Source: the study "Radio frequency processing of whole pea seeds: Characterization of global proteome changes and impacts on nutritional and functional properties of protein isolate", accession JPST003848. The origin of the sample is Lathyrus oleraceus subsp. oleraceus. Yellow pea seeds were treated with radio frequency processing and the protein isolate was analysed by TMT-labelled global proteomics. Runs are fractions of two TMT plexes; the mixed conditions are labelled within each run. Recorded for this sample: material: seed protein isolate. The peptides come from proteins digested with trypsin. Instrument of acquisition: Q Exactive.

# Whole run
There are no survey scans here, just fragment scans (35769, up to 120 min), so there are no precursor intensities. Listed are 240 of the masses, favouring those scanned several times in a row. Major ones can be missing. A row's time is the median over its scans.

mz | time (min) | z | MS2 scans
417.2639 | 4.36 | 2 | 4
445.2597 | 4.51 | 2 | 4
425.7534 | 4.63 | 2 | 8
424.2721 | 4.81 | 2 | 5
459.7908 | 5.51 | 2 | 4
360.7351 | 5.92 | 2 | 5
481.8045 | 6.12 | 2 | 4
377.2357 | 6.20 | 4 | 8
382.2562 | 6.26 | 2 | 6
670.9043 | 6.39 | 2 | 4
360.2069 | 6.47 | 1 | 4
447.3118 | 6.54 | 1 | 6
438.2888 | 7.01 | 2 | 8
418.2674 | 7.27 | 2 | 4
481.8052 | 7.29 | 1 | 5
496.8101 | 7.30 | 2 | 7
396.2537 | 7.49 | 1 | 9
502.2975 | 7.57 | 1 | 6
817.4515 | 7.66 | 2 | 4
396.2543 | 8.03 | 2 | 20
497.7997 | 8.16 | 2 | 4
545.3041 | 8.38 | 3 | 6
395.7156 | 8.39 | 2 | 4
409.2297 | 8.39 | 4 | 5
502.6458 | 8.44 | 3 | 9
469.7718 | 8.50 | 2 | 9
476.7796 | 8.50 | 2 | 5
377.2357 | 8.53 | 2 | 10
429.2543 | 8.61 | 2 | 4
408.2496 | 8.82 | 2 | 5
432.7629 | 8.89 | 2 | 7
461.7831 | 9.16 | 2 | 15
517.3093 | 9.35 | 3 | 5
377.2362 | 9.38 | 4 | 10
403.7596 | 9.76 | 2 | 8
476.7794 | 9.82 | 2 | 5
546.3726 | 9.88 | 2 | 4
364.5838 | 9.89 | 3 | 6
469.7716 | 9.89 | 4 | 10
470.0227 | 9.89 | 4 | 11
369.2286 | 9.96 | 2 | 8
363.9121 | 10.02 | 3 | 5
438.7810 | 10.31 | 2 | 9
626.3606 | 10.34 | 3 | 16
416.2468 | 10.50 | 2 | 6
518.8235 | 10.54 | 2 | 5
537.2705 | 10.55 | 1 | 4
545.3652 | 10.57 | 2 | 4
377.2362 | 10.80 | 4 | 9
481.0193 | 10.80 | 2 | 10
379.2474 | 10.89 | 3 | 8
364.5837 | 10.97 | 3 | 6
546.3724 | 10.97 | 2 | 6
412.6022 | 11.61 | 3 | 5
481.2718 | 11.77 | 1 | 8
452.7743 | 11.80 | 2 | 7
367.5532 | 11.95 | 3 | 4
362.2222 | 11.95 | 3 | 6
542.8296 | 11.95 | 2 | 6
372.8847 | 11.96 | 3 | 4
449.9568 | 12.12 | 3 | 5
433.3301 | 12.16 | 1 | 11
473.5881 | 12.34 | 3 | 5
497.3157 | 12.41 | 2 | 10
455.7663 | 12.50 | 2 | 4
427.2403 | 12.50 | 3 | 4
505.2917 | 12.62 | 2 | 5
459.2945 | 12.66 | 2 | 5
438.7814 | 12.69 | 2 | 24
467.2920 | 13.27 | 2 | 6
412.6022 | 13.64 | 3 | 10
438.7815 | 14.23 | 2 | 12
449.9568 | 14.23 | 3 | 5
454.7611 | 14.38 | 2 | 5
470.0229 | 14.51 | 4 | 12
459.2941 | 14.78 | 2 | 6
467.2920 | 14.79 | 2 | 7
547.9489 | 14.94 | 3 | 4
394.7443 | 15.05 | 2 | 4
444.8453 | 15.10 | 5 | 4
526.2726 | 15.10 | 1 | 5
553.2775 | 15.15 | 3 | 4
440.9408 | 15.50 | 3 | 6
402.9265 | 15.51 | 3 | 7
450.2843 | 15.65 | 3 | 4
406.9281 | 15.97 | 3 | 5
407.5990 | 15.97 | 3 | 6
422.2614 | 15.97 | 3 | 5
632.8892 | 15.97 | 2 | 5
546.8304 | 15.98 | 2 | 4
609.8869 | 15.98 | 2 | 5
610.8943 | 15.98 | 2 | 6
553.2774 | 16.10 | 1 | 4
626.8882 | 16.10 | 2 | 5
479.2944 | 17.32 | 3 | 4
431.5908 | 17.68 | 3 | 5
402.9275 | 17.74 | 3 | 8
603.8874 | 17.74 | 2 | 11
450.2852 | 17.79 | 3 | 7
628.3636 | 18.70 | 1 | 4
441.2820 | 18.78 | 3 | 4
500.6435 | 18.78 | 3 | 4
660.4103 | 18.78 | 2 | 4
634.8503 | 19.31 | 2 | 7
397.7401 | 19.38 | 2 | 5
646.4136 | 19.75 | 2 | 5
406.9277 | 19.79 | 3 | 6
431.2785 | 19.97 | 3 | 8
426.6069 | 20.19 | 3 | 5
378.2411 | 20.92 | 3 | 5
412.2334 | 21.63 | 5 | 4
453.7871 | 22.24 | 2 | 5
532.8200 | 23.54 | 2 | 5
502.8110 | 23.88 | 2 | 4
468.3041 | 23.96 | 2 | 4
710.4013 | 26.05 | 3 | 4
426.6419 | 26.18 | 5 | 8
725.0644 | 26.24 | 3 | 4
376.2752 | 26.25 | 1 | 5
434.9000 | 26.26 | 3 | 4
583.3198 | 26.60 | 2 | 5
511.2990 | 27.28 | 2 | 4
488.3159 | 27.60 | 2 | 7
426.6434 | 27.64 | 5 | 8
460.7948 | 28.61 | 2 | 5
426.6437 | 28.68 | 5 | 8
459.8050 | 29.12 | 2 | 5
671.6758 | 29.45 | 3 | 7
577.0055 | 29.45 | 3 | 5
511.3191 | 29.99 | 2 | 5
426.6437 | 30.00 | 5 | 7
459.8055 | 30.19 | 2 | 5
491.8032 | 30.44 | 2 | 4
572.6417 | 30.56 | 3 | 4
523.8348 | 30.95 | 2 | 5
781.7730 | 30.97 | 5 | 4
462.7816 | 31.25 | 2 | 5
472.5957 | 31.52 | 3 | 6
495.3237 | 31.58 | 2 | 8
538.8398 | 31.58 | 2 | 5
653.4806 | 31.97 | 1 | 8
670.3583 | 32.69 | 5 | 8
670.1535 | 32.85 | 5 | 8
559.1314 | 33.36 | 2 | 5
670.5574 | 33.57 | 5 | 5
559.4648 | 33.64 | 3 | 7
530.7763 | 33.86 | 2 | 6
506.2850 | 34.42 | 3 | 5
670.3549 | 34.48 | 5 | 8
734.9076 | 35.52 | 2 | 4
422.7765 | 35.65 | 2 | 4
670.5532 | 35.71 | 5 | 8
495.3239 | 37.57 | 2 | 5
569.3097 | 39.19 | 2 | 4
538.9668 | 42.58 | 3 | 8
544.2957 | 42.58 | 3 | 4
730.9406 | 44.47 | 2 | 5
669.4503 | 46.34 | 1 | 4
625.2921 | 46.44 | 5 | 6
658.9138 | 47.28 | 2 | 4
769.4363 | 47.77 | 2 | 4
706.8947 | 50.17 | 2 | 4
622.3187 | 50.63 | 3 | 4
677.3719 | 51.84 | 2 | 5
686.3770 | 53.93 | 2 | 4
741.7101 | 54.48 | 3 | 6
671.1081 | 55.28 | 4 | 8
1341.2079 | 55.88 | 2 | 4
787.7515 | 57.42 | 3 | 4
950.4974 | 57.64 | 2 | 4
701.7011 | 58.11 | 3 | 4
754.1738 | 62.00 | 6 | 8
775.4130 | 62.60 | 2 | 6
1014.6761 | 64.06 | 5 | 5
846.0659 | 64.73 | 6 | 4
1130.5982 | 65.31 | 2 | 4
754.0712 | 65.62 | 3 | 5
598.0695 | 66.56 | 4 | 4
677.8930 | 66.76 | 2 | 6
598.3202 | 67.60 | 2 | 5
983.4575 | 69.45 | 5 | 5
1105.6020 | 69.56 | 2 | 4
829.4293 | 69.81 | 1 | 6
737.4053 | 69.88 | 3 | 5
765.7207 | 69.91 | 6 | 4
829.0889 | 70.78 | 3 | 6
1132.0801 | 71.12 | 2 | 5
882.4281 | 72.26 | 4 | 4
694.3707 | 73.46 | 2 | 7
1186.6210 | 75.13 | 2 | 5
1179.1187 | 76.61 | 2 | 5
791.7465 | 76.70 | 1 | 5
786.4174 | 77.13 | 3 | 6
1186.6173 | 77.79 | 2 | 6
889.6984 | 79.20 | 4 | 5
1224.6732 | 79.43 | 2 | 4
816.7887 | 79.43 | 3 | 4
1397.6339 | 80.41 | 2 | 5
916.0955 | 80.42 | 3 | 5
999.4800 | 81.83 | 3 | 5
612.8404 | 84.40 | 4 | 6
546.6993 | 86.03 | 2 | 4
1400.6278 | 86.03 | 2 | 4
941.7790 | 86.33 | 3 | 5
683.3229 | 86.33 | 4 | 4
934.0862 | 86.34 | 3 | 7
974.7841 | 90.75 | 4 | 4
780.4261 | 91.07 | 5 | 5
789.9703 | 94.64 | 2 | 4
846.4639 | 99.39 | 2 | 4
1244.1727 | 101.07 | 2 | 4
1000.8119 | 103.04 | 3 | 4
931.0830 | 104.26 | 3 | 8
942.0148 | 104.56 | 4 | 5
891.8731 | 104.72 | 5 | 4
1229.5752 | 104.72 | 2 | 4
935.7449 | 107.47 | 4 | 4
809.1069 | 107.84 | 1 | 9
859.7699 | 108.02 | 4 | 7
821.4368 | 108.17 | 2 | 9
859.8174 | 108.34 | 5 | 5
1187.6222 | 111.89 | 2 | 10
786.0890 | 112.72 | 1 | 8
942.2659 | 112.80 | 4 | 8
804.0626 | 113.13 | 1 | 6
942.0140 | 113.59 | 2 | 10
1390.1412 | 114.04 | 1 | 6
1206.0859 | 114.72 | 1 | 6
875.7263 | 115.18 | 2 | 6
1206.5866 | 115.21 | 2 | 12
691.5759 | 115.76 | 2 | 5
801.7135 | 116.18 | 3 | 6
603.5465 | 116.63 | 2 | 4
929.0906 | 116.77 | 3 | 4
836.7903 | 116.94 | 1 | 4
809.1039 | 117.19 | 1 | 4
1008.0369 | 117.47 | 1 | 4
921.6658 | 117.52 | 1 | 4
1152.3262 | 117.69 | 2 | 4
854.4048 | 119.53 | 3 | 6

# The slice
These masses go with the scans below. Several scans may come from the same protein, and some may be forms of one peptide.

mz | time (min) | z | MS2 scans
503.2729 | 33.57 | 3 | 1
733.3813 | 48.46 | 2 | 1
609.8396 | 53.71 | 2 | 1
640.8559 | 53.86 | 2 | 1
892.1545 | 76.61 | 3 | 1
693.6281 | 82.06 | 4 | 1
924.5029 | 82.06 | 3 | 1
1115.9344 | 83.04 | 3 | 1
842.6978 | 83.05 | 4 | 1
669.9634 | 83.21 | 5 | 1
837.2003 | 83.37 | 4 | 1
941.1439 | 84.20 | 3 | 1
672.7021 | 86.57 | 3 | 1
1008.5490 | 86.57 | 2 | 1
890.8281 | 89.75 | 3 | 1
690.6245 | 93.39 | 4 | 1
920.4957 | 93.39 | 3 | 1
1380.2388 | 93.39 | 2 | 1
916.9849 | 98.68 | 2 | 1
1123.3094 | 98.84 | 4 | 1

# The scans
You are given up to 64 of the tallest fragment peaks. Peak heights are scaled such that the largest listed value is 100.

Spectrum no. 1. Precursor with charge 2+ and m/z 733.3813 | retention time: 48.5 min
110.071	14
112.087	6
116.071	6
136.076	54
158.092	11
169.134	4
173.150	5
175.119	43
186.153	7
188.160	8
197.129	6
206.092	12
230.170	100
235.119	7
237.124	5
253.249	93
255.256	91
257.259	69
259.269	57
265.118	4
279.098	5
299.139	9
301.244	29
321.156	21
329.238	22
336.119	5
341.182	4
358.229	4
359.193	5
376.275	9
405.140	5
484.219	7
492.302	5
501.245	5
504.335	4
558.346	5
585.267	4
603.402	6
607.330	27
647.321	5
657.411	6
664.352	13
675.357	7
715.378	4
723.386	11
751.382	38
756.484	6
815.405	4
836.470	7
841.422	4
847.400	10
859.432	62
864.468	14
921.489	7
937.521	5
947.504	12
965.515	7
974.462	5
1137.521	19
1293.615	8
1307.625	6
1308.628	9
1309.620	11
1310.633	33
Peak assignments: 175.12 is y1 | 501.25 is y3 | 715.38 is y5 | 859.43 is y7 | 974.46 is y8 | 1137.52 is y9 | 329.24 is b1 | 492.30 is b2 | 607.33 is b3 | 664.35 is b4 | 751.38 is b5 | 864.47 is b6 | 965.52 is b7 | 158.09 is y1-NH3 | 321.16 is y2-NH3 | 484.22 is y3-NH3 | 585.27 is y4-NH3 | 841.42 is y7-H2O | 947.50 is b7-H2O | 301.24 is a1 | 723.39 is a5 | 836.47 is a6 | 937.52 is a7 | 336.12 is internal-YDG | 359.19 is internal-GSLT | 112.09 is Imm-R-NH3 | 136.08 is Imm-Y | 230.17 is whole tag
Proposed peptide: [+229.1629]-VYDGSLTYYR
Certainty: confident

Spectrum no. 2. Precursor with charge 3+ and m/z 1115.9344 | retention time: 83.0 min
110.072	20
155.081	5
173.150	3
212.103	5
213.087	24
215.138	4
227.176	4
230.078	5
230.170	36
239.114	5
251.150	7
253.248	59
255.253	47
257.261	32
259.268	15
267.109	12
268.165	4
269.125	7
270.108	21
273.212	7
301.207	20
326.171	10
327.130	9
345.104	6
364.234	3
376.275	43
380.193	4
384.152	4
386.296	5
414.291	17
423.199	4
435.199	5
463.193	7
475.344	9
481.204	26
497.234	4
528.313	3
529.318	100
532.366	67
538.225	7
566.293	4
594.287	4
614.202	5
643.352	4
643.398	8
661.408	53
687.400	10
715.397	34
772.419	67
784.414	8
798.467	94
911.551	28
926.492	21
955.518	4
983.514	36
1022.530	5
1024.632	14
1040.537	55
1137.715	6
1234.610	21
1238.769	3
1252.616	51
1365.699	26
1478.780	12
Peak assignments: 376.28 is y1 | 475.34 is y2 | 532.37 is y3 | 661.41 is y4 | 798.47 is y5 | 911.55 is y6 | 1024.63 is y7 | 1137.72 is y8 | 1238.77 is y9 | 301.21 is b1 | 414.29 is b2 | 529.32 is b3 | 715.40 is b4 | 772.42 is b5 | 926.49 is b7 | 983.51 is b8 | 1040.54 is b9 | 1252.62 is b11 | 1365.70 is b12 | 1478.78 is b13 | 643.40 is y4-H2O | 1022.53 is b9-H2O | 1234.61 is b11-H2O | 273.21 is a1 | 386.30 is a2 | 687.40 is a4 | 955.52 is a8 | 155.08 is internal-GP | 212.10 is internal-GPG | 213.09 is internal-PD | 215.14 is internal-TL | 227.18 is internal-LI | 230.08 is internal-DGG | 239.11 is internal-HE-CO | 251.15 is internal-IH | 267.11 is internal-HE | 269.13 is internal-GPGG | 270.11 is internal-GPD | 326.17 is internal-PDL | 327.13 is internal-GGPD | 345.10 is internal-DDGG | 364.23 is internal-LIH | 380.19 is internal-IHE | 423.20 is internal-HEGV | 481.20 is internal-PGGGPD | 110.07 is Imm-H | 230.17 is whole tag
Proposed peptide: [+229.1629]-ALDWGPGGGPDLIVDDGGDATLLIHEGVK[+229.1629]
Certainty: confident

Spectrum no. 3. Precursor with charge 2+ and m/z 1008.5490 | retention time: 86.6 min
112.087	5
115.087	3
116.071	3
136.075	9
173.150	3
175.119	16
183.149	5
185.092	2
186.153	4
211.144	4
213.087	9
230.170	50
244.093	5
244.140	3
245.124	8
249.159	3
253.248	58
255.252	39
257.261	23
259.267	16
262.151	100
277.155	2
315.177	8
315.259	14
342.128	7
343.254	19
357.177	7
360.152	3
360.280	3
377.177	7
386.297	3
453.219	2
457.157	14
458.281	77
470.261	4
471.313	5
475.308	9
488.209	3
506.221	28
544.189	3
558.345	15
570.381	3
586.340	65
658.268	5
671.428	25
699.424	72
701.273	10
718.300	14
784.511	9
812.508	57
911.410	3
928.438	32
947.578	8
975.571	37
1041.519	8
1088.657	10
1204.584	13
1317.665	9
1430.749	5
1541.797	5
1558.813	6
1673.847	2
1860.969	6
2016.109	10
Peak assignments: 175.12 is y1 | 262.15 is y2 | 377.18 is y3 | 506.22 is y4 | 718.30 is y6 | 928.44 is y8 | 1041.52 is y9 | 1204.58 is y10 | 1317.67 is y11 | 1430.75 is y12 | 1558.81 is y13 | 1673.85 is y14 | 343.25 is b1 | 458.28 is b2 | 586.34 is b3 | 699.42 is b4 | 812.51 is b5 | 975.57 is b6 | 1088.66 is b7 | 244.14 is y2-H2O | 245.12 is y2-NH3 | 360.15 is y3-NH3 | 488.21 is y4-H2O | 701.27 is y6-NH3 | 911.41 is y8-NH3 | 1541.80 is y13-NH3 | 315.26 is a1 | 558.35 is a3 | 671.43 is a4 | 784.51 is a5 | 947.58 is a6 | 183.15 is internal-IP-CO | 185.09 is internal-PD-CO | 211.14 is internal-IP | 213.09 is internal-PD | 244.09 is internal-DQ | 249.16 is internal-IY-CO | 277.16 is internal-IY | 342.13 is internal-PDE | 357.18 is internal-DQL | 457.16 is internal-PDED | 470.26 is internal-DQLI | 544.19 is internal-PDEDS | 112.09 is Imm-R-NH3 | 136.08 is Imm-Y | 230.17 is whole tag
Proposed peptide: [+229.1629]-LDQLIYIPLPDEDSR
Certainty: confident

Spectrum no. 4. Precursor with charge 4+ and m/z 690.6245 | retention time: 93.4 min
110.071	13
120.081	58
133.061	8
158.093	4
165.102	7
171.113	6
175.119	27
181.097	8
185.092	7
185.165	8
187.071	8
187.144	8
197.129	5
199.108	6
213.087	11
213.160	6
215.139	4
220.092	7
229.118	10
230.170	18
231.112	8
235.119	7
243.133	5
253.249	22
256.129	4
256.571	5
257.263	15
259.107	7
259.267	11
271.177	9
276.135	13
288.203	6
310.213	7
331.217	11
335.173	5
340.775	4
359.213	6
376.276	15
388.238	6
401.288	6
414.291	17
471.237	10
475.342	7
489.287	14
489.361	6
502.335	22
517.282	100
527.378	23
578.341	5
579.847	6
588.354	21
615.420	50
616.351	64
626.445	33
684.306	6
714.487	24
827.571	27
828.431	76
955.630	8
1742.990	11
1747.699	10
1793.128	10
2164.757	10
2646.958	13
Peak assignments: 175.12 is y1 | 288.20 is y2 | 401.29 is y3 | 502.34 is y4 | 615.42 is y5 | 714.49 is y6 | 827.57 is y7 | 414.29 is y7++ | 955.63 is y8 | 331.22 is b1 | 388.24 is b2 | 517.28 is b3 | 616.35 is b4 | 828.43 is b6 | 158.09 is y1-NH3 | 271.18 is y2-NH3 | 489.29 is a3 | 588.35 is a4 | 171.11 is internal-PT-CO | 181.10 is internal-PT-H2O | 185.09 is internal-PD-CO | 185.17 is internal-LV-CO | 187.07 is internal-GE | 187.14 is internal-LT-CO | 197.13 is internal-VP | 199.11 is internal-PT | 213.09 is internal-PD | 213.16 is internal-LV | 215.14 is internal-LT | 229.12 is internal-EV | 276.14 is internal-FQ | 120.08 is Imm-F | 230.17 is whole tag
Proposed peptide: [+229.1629]-TGEVPDPTTTDNAEFQLVLTIIR
Certainty: confident

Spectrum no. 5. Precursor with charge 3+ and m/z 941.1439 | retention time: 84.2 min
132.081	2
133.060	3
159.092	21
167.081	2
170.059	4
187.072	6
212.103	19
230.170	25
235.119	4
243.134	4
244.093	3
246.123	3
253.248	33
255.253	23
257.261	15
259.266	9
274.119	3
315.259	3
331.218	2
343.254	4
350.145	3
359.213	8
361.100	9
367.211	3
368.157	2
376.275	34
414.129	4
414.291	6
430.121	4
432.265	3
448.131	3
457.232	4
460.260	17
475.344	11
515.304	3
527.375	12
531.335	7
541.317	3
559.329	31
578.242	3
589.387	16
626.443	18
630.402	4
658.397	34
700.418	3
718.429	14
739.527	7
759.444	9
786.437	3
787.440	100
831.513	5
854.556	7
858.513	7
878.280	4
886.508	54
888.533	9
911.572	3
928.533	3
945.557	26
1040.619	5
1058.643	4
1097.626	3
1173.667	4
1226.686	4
Peak assignments: 376.28 is y1 | 475.34 is y2 | 589.39 is y3 | 718.43 is y4 | 831.51 is y5 | 888.53 is y6 | 945.56 is y7 | 1058.64 is y8 | 1173.67 is y9 | 359.21 is b1 | 460.26 is b2 | 559.33 is b3 | 658.40 is b4 | 787.44 is b5 | 886.51 is b6 | 700.42 is y4-H2O | 928.53 is y7-NH3 | 541.32 is b3-H2O | 331.22 is a1 | 432.27 is a2 | 531.34 is a3 | 630.40 is a4 | 759.44 is a5 | 858.51 is a6 | 212.10 is internal-PN | 243.13 is internal-LE | 244.09 is internal-EN | 246.12 is internal-SW-CO | 274.12 is internal-SW | 361.10 is internal-PNC[+45.9877] | 448.13 is internal-PNC[+45.9877]S | 159.09 is Imm-W | 230.17 is whole tag
Proposed peptide: [+229.1629]-ETVVEVPNC[+45.9877]SWEDIGGLENVK[+229.1629]
Certainty: probable

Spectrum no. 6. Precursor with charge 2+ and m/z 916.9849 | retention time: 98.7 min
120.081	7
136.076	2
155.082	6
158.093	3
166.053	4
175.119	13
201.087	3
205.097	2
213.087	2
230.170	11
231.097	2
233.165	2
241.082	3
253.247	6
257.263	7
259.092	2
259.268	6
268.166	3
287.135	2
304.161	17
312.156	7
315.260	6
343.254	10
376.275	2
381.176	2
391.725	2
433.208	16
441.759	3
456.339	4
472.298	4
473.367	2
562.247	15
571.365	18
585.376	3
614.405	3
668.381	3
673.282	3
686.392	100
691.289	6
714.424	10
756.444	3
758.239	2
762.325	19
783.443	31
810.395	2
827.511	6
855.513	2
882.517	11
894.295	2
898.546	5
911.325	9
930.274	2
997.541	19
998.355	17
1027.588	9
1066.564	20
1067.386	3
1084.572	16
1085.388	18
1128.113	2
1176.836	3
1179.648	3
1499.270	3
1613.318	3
Peak assignments: 433.21 is y4 | 343.25 is b1 | 472.30 is b2 | 585.38 is b3 | 714.42 is b4 | 827.51 is b5 | 898.55 is b6 | 1027.59 is b7 | 315.26 is a1 | 230.17 is whole tag
Proposed peptide: [+229.1629]-LEIELAEIEMP[+15.9949]GLM
Certainty: possible
Also possible: [+229.1629]-LEIELAEIEMPGLM[+15.9949] - unlikely

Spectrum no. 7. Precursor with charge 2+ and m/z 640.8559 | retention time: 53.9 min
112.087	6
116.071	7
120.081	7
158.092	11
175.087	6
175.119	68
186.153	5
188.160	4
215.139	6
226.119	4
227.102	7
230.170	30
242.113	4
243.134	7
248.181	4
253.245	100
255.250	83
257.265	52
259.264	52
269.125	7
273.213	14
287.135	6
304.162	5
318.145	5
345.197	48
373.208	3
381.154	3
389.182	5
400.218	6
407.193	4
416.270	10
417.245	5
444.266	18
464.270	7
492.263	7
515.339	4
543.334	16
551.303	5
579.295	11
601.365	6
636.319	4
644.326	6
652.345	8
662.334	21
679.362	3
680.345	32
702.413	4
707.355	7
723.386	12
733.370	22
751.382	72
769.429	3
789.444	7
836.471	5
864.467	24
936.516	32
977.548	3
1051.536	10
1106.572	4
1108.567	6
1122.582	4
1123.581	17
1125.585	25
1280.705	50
Peak assignments: 175.12 is y1 | 304.16 is y2 | 417.25 is y3 | 601.37 is y5 | 702.41 is y6 | 789.44 is y7 | 936.52 is y8 | 345.20 is b1 | 492.26 is b2 | 579.30 is b3 | 680.35 is b4 | 751.38 is b5 | 864.47 is b6 | 977.55 is b7 | 158.09 is y1-NH3 | 287.14 is y2-NH3 | 400.22 is y3-NH3 | 662.33 is b4-H2O | 733.37 is b5-H2O | 464.27 is a2 | 551.30 is a3 | 652.35 is a4 | 723.39 is a5 | 836.47 is a6 | 1280.71 is precursor | 373.21 is internal-STAI | 407.19 is internal-FSTA | 112.09 is Imm-R-NH3 | 120.08 is Imm-F | 230.17 is whole tag
Proposed peptide: [+229.1629]-DFSTAILER
Certainty: confident

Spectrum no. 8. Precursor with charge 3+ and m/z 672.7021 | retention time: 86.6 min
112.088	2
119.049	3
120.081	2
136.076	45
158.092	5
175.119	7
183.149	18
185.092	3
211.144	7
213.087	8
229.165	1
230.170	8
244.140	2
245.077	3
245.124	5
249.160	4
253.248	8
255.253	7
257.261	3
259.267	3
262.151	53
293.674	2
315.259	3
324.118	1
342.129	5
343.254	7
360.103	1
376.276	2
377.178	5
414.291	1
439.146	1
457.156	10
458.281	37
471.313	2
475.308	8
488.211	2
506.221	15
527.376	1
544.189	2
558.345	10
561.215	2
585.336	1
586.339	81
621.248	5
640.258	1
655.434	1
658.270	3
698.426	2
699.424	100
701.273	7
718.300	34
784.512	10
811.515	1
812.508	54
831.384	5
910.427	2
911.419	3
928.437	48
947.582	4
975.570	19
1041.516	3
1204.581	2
Same neutral mass as scan 3, in a different charge state and at about the same time. Recurring here: that scan's y1, y2, y3, y4, y6, y8, y9 and y10.
Peak assignments: 175.12 is y1 | 262.15 is y2 | 377.18 is y3 | 506.22 is y4 | 621.25 is y5 | 718.30 is y6 | 831.38 is y7 | 928.44 is y8 | 1041.52 is y9 | 1204.58 is y10 | 343.25 is b1 | 458.28 is b2 | 586.34 is b3 | 699.42 is b4 | 812.51 is b5 | 975.57 is b6 | 158.09 is y1-NH3 | 244.14 is y2-H2O | 245.12 is y2-NH3 | 488.21 is y4-H2O | 701.27 is y6-NH3 | 910.43 is y8-H2O | 315.26 is a1 | 558.35 is a3 | 784.51 is a5 | 947.58 is a6 | 183.15 is internal-IP-CO | 185.09 is internal-PD-CO | 211.14 is internal-IP | 213.09 is internal-PD | 245.08 is internal-DE | 324.12 is internal-PDE-H2O | 342.13 is internal-PDE | 360.10 is internal-DED | 457.16 is internal-PDED | 544.19 is internal-PDEDS | 112.09 is Imm-R-NH3 | 136.08 is Imm-Y | 230.17 is whole tag
Proposed peptide: [+229.1629]-LDQLIYIPLPDEDSR
Certainty: confident

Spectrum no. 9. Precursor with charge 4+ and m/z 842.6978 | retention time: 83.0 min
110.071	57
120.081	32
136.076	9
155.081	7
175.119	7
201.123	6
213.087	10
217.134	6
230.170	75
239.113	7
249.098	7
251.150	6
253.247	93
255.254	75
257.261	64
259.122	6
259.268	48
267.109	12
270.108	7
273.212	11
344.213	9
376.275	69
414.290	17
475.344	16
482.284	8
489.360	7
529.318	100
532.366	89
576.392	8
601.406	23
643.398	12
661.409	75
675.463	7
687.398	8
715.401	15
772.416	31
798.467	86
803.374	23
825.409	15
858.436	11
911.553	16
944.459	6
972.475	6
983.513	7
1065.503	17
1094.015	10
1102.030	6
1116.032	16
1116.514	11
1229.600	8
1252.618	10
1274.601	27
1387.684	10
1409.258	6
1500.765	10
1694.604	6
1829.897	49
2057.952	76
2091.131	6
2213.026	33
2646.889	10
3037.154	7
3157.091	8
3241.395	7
Compared with scan 2, the neutral mass is about 21.98 Da heavier. Recurring here: scan 2's b5, b8, y1, y2, y3, y4, y5 and y6. Shifted by that mass: scan 2's b11 to 1274.60, b12 to 1387.68, b13 to 1500.77.
Peak assignments: 376.28 is y1 | 475.34 is y2 | 532.37 is y3 | 661.41 is y4 | 798.47 is y5 | 911.55 is y6 | 414.29 is b2 | 529.32 is b3 | 715.40 is b4 | 772.42 is b5 | 983.51 is b8 | 1274.60 is b11 | 1387.68 is b12 | 1500.77 is b13 | 1829.90 is b16 | 643.40 is y4-H2O | 2213.03 is b21-H2O | 273.21 is a1 | 687.40 is a4 | 155.08 is internal-GP | 239.11 is internal-HE-CO | 249.10 is internal-HE-H2O | 251.15 is internal-IH | 267.11 is internal-HE | 110.07 is Imm-H | 230.17 is whole tag
Proposed peptide: [+229.1629]-ALDWGPGGGPDLIVDDGGDATLLIHEGVK[+229.1629] with a sodium ion in place of a proton (+21.982 Da) (unlocalised)
Certainty: probable

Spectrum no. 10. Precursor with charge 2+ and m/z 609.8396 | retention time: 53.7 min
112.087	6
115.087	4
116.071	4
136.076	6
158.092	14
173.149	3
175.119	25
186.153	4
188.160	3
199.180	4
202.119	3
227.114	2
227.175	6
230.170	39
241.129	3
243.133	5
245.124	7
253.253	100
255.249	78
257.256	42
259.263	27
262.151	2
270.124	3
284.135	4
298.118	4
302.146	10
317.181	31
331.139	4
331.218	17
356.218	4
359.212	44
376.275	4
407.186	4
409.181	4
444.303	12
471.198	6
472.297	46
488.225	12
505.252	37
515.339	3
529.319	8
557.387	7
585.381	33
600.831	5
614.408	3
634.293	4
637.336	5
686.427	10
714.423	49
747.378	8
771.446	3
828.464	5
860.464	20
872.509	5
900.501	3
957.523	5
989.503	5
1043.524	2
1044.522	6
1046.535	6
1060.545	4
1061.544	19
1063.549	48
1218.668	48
Peak assignments: 175.12 is y1 | 262.15 is y2 | 505.25 is y4 | 634.29 is y5 | 747.38 is y6 | 860.46 is y7 | 359.21 is b1 | 472.30 is b2 | 585.38 is b3 | 714.42 is b4 | 900.50 is b5 | 957.52 is b6 | 158.09 is y1-NH3 | 245.12 is y2-NH3 | 302.15 is y3-NH3 | 488.23 is y4-NH3 | 331.22 is a1 | 444.30 is a2 | 557.39 is a3 | 686.43 is a4 | 872.51 is a5 | 600.83 is precursor-H2O++ | 1218.67 is precursor | 331.14 is internal-WGS | 356.22 is internal-LLE | 112.09 is Imm-R-NH3 | 230.17 is whole tag
Proposed peptide: [+229.1629]-ELLEWGSR
Certainty: confident

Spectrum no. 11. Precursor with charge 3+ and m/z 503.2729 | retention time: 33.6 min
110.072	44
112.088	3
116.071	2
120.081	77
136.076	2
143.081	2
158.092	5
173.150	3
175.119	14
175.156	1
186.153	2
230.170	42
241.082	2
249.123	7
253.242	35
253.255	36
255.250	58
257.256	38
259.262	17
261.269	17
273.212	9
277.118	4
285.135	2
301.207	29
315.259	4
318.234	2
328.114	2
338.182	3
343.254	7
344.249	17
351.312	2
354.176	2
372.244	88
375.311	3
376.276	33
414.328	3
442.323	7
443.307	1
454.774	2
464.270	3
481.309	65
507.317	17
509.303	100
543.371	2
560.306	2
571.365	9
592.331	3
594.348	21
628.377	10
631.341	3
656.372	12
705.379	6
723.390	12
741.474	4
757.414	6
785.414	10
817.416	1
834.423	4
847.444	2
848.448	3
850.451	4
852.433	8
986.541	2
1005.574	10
Peak assignments: 376.28 is y1 | 507.32 is y2 | 594.35 is y3 | 723.39 is y4 | 852.43 is y5 | 301.21 is b1 | 372.24 is b2 | 509.30 is b3 | 656.37 is b4 | 785.41 is b5 | 705.38 is y4-H2O | 834.42 is y5-H2O | 273.21 is a1 | 344.25 is a2 | 481.31 is a3 | 628.38 is a4 | 757.41 is a5 | 249.12 is internal-FE-CO | 277.12 is internal-FE | 285.14 is internal-HF | 110.07 is Imm-H | 120.08 is Imm-F | 230.17 is whole tag
Proposed peptide: [+229.1629]-AAHFEESMK[+229.1629]
Certainty: confident

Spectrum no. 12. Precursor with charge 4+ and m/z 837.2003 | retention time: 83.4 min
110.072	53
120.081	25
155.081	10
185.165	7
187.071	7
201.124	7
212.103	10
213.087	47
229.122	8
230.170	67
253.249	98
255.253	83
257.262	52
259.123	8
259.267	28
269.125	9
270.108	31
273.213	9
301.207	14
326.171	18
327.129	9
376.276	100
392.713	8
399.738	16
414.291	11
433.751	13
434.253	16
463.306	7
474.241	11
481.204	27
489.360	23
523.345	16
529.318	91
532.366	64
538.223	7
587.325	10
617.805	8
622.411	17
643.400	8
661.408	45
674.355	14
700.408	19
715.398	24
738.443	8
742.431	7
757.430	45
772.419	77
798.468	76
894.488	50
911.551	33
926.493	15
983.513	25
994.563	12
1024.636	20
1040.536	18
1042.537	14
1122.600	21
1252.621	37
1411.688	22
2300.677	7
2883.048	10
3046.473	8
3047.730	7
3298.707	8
The same neutral mass as scan 2, in a different charge state and at about the same time. Recurring here: that scan's b9, b11, y1, y3, y4, y5, y6 and y7.
Peak assignments: 376.28 is y1 | 532.37 is y3 | 661.41 is y4 | 798.47 is y5 | 399.74 is y5++ | 911.55 is y6 | 1024.64 is y7 | 301.21 is b1 | 414.29 is b2 | 529.32 is b3 | 715.40 is b4 | 772.42 is b5 | 926.49 is b7 | 983.51 is b8 | 1040.54 is b9 | 1252.62 is b11 | 643.40 is y4-H2O | 273.21 is a1 | 155.08 is internal-GP | 187.07 is internal-DA | 212.10 is internal-GPG | 213.09 is internal-PD | 269.13 is internal-GPGG | 270.11 is internal-GPD | 326.17 is internal-PDL | 327.13 is internal-GGPD | 481.20 is internal-PGGGPD | 110.07 is Imm-H | 230.17 is whole tag
Proposed peptide: [+229.1629]-ALDWGPGGGPDLIVDDGGDATLLIHEGVK[+229.1629]
Certainty: confident

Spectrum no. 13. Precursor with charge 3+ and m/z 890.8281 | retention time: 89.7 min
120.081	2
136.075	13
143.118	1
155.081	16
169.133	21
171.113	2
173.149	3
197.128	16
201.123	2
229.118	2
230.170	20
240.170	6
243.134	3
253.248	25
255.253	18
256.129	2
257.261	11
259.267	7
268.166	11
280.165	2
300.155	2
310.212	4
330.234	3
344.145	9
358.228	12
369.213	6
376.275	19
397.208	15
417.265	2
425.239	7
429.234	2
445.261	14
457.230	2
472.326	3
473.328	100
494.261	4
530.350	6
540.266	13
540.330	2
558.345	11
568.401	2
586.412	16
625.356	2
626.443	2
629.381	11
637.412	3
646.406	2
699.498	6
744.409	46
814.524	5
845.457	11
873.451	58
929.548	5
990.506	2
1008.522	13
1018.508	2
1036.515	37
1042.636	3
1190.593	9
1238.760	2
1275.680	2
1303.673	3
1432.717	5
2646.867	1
Peak assignments: 376.28 is y1 | 473.33 is y2 | 586.41 is y3 | 699.50 is y4 | 814.52 is y5 | 929.55 is y6 | 1042.64 is y7 | 1238.76 is y9 | 358.23 is b1 | 445.26 is b2 | 558.35 is b3 | 629.38 is b4 | 744.41 is b5 | 873.45 is b6 | 1036.52 is b7 | 1190.59 is b9 | 1303.67 is b10 | 1432.72 is b11 | 568.40 is y3-H2O | 540.33 is b3-H2O | 1018.51 is b7-H2O | 330.23 is a1 | 417.27 is a2 | 530.35 is a3 | 845.46 is a6 | 1008.52 is a7 | 1275.68 is a10 | 143.12 is internal-GL-CO | 155.08 is internal-PG | 169.13 is internal-PV-CO | 171.11 is internal-GL | 197.13 is internal-PV | 201.12 is internal-SI | 229.12 is internal-LD | 243.13 is internal-LE | 268.17 is internal-PGL | 300.16 is internal-IAD | 310.21 is internal-PVL | 344.15 is internal-LDD | 397.21 is internal-PGLE | 425.24 is internal-PVLD | 457.23 is internal-LDDI | 494.26 is internal-PGLEP | 540.27 is internal-PVLDD | 136.08 is Imm-Y | 230.17 is whole tag
Proposed peptide: [+229.1629]-QSIADEYPGLEPVLDDILPK[+229.1629]
Certainty: confident

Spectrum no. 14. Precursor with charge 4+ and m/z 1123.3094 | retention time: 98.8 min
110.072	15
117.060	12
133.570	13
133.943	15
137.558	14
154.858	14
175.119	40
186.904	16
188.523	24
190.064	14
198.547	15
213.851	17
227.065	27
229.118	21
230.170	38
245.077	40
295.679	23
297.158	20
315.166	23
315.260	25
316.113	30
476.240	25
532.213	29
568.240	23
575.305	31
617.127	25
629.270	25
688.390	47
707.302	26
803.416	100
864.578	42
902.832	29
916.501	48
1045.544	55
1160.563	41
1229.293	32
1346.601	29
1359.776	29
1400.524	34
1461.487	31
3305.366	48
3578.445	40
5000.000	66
Peak assignments: 175.12 is y1 | 476.24 is b2 | 575.31 is b3 | 688.39 is b4 | 803.42 is b5 | 916.50 is b6 | 1045.54 is b7 | 1160.56 is b8 | 297.16 is internal-LNS-H2O | 315.17 is internal-LNS | 316.11 is internal-DAE | 110.07 is Imm-H | 230.17 is whole tag
Proposed peptide: [+229.1629]-MDVIDLEDETIDAEILNSMAVTNEHFQTALGTSNPSALR
Certainty: possible

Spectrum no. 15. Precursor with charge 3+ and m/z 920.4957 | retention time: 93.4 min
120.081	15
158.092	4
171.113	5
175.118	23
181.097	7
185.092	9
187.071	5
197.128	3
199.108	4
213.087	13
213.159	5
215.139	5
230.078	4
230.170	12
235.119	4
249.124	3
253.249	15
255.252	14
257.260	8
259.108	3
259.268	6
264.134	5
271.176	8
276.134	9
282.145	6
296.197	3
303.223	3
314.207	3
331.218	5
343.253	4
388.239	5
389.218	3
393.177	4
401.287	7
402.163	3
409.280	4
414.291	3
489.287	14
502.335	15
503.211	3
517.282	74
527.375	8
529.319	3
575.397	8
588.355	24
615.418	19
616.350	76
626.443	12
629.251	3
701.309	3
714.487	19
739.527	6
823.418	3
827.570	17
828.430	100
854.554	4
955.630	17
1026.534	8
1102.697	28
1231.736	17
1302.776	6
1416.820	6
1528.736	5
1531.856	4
The same neutral mass as scan 4, in a different charge state and at about the same time. The peaks in common include scan 4's y1, y3, y4, y5, y6, y7, y7++ and y8.
Peak assignments: 175.12 is y1 | 401.29 is y3 | 502.34 is y4 | 615.42 is y5 | 714.49 is y6 | 827.57 is y7 | 414.29 is y7++ | 955.63 is y8 | 1102.70 is y9 | 1231.74 is y10 | 1302.78 is y11 | 1416.82 is y12 | 1531.86 is y13 | 331.22 is b1 | 388.24 is b2 | 517.28 is b3 | 616.35 is b4 | 828.43 is b6 | 1026.53 is b8 | 1528.74 is b13 | 158.09 is y1-NH3 | 271.18 is y2-NH3 | 303.22 is a1 | 489.29 is a3 | 588.36 is a4 | 171.11 is internal-PT-CO | 181.10 is internal-PT-H2O | 185.09 is internal-PD-CO | 187.07 is internal-GE | 197.13 is internal-VP | 199.11 is internal-PT | 213.09 is internal-PD | 213.16 is internal-LV | 215.14 is internal-LT | 230.08 is internal-DN | 276.13 is internal-FQ | 296.20 is internal-VLT-H2O | 314.21 is internal-VLT | 389.22 is internal-FQL | 402.16 is internal-TDNA | 120.08 is Imm-F | 230.17 is whole tag
Proposed peptide: [+229.1629]-TGEVPDPTTTDNAEFQLVLTIIR
Certainty: confident

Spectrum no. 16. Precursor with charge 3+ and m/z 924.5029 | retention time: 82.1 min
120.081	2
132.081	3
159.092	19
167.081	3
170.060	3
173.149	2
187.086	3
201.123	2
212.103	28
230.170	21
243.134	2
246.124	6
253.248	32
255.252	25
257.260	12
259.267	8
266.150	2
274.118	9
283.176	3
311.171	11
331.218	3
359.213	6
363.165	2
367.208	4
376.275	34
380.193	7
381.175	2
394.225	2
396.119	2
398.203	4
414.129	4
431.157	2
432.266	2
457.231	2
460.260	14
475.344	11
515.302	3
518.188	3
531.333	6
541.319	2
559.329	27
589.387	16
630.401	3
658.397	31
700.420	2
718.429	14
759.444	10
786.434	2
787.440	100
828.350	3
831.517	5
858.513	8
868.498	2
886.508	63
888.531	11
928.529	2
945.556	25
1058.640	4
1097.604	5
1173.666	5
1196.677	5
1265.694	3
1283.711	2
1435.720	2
Peak assignments: 376.28 is y1 | 475.34 is y2 | 589.39 is y3 | 718.43 is y4 | 831.52 is y5 | 888.53 is y6 | 945.56 is y7 | 1058.64 is y8 | 1173.67 is y9 | 359.21 is b1 | 460.26 is b2 | 559.33 is b3 | 658.40 is b4 | 787.44 is b5 | 886.51 is b6 | 1097.60 is b8 | 1196.68 is b9 | 1283.71 is b10 | 700.42 is y4-H2O | 928.53 is y7-NH3 | 541.32 is b3-H2O | 868.50 is b6-H2O | 1265.69 is b10-H2O | 331.22 is a1 | 432.27 is a2 | 531.33 is a3 | 630.40 is a4 | 759.44 is a5 | 858.51 is a6 | 201.12 is internal-TV | 212.10 is internal-PN | 243.13 is internal-LE | 246.12 is internal-SW-CO | 274.12 is internal-SW | 311.17 is internal-VPN | 398.20 is internal-PNVS | 431.16 is internal-WED | 518.19 is internal-SWED | 159.09 is Imm-W | 230.17 is whole tag
Proposed peptide: [+229.1629]-ETVVEVPNVSWEDIGGLENVK[+229.1629]
Certainty: confident

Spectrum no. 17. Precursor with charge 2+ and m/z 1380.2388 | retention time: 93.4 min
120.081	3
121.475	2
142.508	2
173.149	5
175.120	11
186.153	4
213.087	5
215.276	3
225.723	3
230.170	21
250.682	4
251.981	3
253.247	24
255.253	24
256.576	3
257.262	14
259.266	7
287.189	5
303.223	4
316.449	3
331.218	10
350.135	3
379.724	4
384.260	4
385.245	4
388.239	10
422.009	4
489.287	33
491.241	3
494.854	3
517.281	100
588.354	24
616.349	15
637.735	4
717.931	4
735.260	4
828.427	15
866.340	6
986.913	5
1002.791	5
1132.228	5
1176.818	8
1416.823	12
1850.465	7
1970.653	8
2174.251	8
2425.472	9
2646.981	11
Same neutral mass as scan 15, at another charge and at about the same time. The peaks in common include that scan's b1, b2, b3, b4, b6, y1 and y12.
Peak assignments: 175.12 is y1 | 1416.82 is y12 | 331.22 is b1 | 388.24 is b2 | 517.28 is b3 | 616.35 is b4 | 828.43 is b6 | 384.26 is y3-NH3 | 303.22 is a1 | 489.29 is a3 | 588.35 is a4 | 213.09 is internal-PD | 120.08 is Imm-F | 230.17 is whole tag
Proposed peptide: [+229.1629]-TGEVPDPTTTDNAEFQLVLTIIR
Certainty: probable

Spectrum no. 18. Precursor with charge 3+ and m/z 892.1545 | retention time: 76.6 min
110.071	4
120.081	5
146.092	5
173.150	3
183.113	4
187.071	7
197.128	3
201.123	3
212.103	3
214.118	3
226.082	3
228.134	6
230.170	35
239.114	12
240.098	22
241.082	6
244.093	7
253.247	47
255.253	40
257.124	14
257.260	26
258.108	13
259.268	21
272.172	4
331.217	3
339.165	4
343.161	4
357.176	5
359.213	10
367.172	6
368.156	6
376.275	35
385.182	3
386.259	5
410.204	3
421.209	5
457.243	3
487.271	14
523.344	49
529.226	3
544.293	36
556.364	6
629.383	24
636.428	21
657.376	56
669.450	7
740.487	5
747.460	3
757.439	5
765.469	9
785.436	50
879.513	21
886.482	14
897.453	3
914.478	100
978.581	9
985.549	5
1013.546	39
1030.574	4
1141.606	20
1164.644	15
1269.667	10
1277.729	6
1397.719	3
Peak assignments: 376.28 is y1 | 523.34 is y2 | 636.43 is y3 | 765.47 is y4 | 879.51 is y5 | 978.58 is y6 | 1164.64 is y8 | 1277.73 is y9 | 359.21 is b1 | 487.27 is b2 | 544.29 is b3 | 657.38 is b4 | 785.44 is b5 | 914.48 is b6 | 1013.55 is b7 | 1141.61 is b8 | 1269.67 is b9 | 1397.72 is b10 | 747.46 is y4-H2O | 897.45 is b6-NH3 | 331.22 is a1 | 629.38 is a4 | 757.44 is a5 | 985.55 is a7 | 886.48 is precursor-NH3+++ | 187.07 is internal-GE | 214.12 is internal-VN | 226.08 is internal-NE-H2O | 228.13 is internal-VQ | 240.10 is internal-QE-H2O | 244.09 is internal-NE | 257.12 is internal-QQ | 258.11 is internal-QE | 339.17 is internal-QEV-H2O | 343.16 is internal-EVN | 357.18 is internal-QEV | 385.18 is internal-QQQ | 120.08 is Imm-F | 230.17 is whole tag
Proposed peptide: [+229.1629]-EQGIQEVQQQIGEVNEIFK[+229.1629]
Certainty: confident

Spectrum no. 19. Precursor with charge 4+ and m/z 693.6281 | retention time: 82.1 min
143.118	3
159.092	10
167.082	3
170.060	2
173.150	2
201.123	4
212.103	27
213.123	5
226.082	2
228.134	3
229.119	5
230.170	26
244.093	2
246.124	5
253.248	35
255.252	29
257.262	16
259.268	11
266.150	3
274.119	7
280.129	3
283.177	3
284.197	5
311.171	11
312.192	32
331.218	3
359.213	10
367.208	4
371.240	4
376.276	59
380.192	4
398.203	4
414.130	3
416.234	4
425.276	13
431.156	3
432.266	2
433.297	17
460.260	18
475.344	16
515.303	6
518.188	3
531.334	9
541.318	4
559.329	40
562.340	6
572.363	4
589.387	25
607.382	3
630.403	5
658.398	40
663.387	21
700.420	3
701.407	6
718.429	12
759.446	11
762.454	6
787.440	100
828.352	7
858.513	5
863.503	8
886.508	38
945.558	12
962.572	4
Same neutral mass as scan 16, in a different charge state and at about the same time. Shared peaks include scan 16's b4, b5, b6, y1, y2, y3, y4 and y7.
Peak assignments: 376.28 is y1 | 475.34 is y2 | 589.39 is y3 | 718.43 is y4 | 945.56 is y7 | 359.21 is b1 | 460.26 is b2 | 559.33 is b3 | 658.40 is b4 | 787.44 is b5 | 886.51 is b6 | 572.36 is y3-NH3 | 700.42 is y4-H2O | 701.41 is y4-NH3 | 541.32 is b3-H2O | 331.22 is a1 | 432.27 is a2 | 531.33 is a3 | 630.40 is a4 | 759.45 is a5 | 858.51 is a6 | 201.12 is internal-TV | 212.10 is internal-PN | 226.08 is internal-EN-H2O | 228.13 is internal-IGG | 229.12 is internal-VE | 244.09 is internal-EN | 246.12 is internal-SW-CO | 274.12 is internal-SW | 311.17 is internal-VPN | 398.20 is internal-PNVS | 431.16 is internal-WED | 518.19 is internal-SWED | 159.09 is Imm-W | 230.17 is whole tag
Proposed peptide: [+229.1629]-ETVVEVPNVSWEDIGGLENVK[+229.1629]
Certainty: confident

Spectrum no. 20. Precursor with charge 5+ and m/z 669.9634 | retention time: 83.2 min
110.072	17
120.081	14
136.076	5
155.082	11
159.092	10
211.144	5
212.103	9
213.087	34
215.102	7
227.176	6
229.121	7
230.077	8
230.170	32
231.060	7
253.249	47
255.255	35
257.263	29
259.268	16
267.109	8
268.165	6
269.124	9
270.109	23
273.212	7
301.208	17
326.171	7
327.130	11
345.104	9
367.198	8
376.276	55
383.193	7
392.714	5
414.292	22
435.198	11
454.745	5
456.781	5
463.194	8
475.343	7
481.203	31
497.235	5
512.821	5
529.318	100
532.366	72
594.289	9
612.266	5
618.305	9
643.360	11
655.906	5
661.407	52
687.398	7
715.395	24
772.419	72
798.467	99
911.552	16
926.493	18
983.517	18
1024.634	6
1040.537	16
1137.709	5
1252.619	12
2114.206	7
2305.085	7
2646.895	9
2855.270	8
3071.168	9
The same neutral mass as scan 2, at another charge and at about the same time. Recurring here: scan 2's y1, y2, y3, y4, y5, y6, y7 and y8.
Peak assignments: 376.28 is y1 | 475.34 is y2 | 532.37 is y3 | 661.41 is y4 | 798.47 is y5 | 911.55 is y6 | 1024.63 is y7 | 512.82 is y7++ | 1137.71 is y8 | 301.21 is b1 | 414.29 is b2 | 529.32 is b3 | 715.40 is b4 | 772.42 is b5 | 926.49 is b7 | 983.52 is b8 | 1040.54 is b9 | 1252.62 is b11 | 273.21 is a1 | 687.40 is a4 | 155.08 is internal-GP | 212.10 is internal-GPG | 213.09 is internal-PD | 215.10 is internal-VD | 227.18 is internal-LI | 230.08 is internal-DGG | 231.06 is internal-DD | 267.11 is internal-HE | 269.12 is internal-GPGG | 270.11 is internal-GPD | 326.17 is internal-PDL | 327.13 is internal-GGPD | 345.10 is internal-DDGG | 383.19 is internal-GPDL | 481.20 is internal-PGGGPD | 110.07 is Imm-H | 159.09 is Imm-W | 230.17 is whole tag
Proposed peptide: [+229.1629]-ALDWGPGGGPDLIVDDGGDATLLIHEGVK[+229.1629]
Certainty: confident

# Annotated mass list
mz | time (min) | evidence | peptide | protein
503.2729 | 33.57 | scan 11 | [+229.1629]-AAHFEESMK[+229.1629] | Cell division control protein 48 E (A0A9D5A326)
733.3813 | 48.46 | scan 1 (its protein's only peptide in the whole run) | [+229.1629]-VYDGSLTYYR | Alginate lyase 2 domain-containing protein (A0A9D4WR29) (rests on one peptide)
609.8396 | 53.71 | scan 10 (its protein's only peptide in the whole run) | [+229.1629]-ELLEWGSR | PDC1 (or a close relative) (rests on one peptide)
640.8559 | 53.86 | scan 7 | [+229.1629]-DFSTAILER | Cell division control protein 48 E (A0A9D5A326)
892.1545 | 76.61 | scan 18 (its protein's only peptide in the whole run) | [+229.1629]-EQGIQEVQQQIGEVNEIFK[+229.1629] | Syntaxin-24 (A0A9D4YI97) (rests on one peptide)
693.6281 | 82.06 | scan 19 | [+229.1629]-ETVVEVPNVSWEDIGGLENVK[+229.1629] | a variant or close relative of Cell division control protein 48 E (A0A9D5A326)
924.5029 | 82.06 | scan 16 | [+229.1629]-ETVVEVPNVSWEDIGGLENVK[+229.1629] | a variant or close relative of Cell division control protein 48 E (A0A9D5A326)
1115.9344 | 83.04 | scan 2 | [+229.1629]-ALDWGPGGGPDLIVDDGGDATLLIHEGVK[+229.1629] | Adenosylhomocysteinase (A0A9D4VK01)
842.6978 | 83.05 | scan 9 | [+229.1629]-ALDWGPGGGPDLIVDDGGDATLLIHEGVK[+229.1629] plus a sodium ion in place of a proton (+21.982 Da), site not determined | Adenosylhomocysteinase (A0A9D4VK01)
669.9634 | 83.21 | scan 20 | [+229.1629]-ALDWGPGGGPDLIVDDGGDATLLIHEGVK[+229.1629] | Adenosylhomocysteinase (A0A9D4VK01)
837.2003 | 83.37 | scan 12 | [+229.1629]-ALDWGPGGGPDLIVDDGGDATLLIHEGVK[+229.1629] | Adenosylhomocysteinase (A0A9D4VK01)
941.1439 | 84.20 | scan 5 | [+229.1629]-ETVVEVPNC[+45.9877]SWEDIGGLENVK[+229.1629] | Cell division control protein 48 E (A0A9D5A326)
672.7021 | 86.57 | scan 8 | [+229.1629]-LDQLIYIPLPDEDSR | Cell division control protein 48 E (A0A9D5A326)
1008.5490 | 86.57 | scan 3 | [+229.1629]-LDQLIYIPLPDEDSR | Cell division control protein 48 E (A0A9D5A326)
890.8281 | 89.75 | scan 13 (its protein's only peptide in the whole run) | [+229.1629]-QSIADEYPGLEPVLDDILPK[+229.1629] | PUA domain-containing protein (A0A9D4XZI6) (rests on one peptide)
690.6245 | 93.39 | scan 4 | [+229.1629]-TGEVPDPTTTDNAEFQLVLTIIR | Adenosylhomocysteinase (A0A9D4VK01)
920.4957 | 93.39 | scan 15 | [+229.1629]-TGEVPDPTTTDNAEFQLVLTIIR | Adenosylhomocysteinase (A0A9D4VK01)
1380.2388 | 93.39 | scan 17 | [+229.1629]-TGEVPDPTTTDNAEFQLVLTIIR | Adenosylhomocysteinase (A0A9D4VK01)
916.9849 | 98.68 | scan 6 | [+229.1629]-LEIELAEIEMP[+15.9949]GLM (site uncertain) | Adenosylhomocysteinase (A0A9D4VK01)
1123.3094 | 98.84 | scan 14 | [+229.1629]-MDVIDLEDETIDAEILNSMAVTNEHFQTALGTSNPSALR (uncertain) | a variant or close relative of Cell division control protein 48 E (A0A9D5A326), if the peptide is right

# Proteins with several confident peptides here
- Scans 2, 4, 6, 9, 12, 15, 17 and 20: 3 peptides of Adenosylhomocysteinase (KIW84_071912, A0A9D4VK01). These scans cover residues 27-40, 124-152 and 160-182 of its 245 residues.
- Scans 3, 5, 7, 8, 11, 16 and 19: 5 peptides of Cell division control protein 48 E (KIW84_061976, A0A9D5A326) or of its close relatives. Scan 14 may belong here too.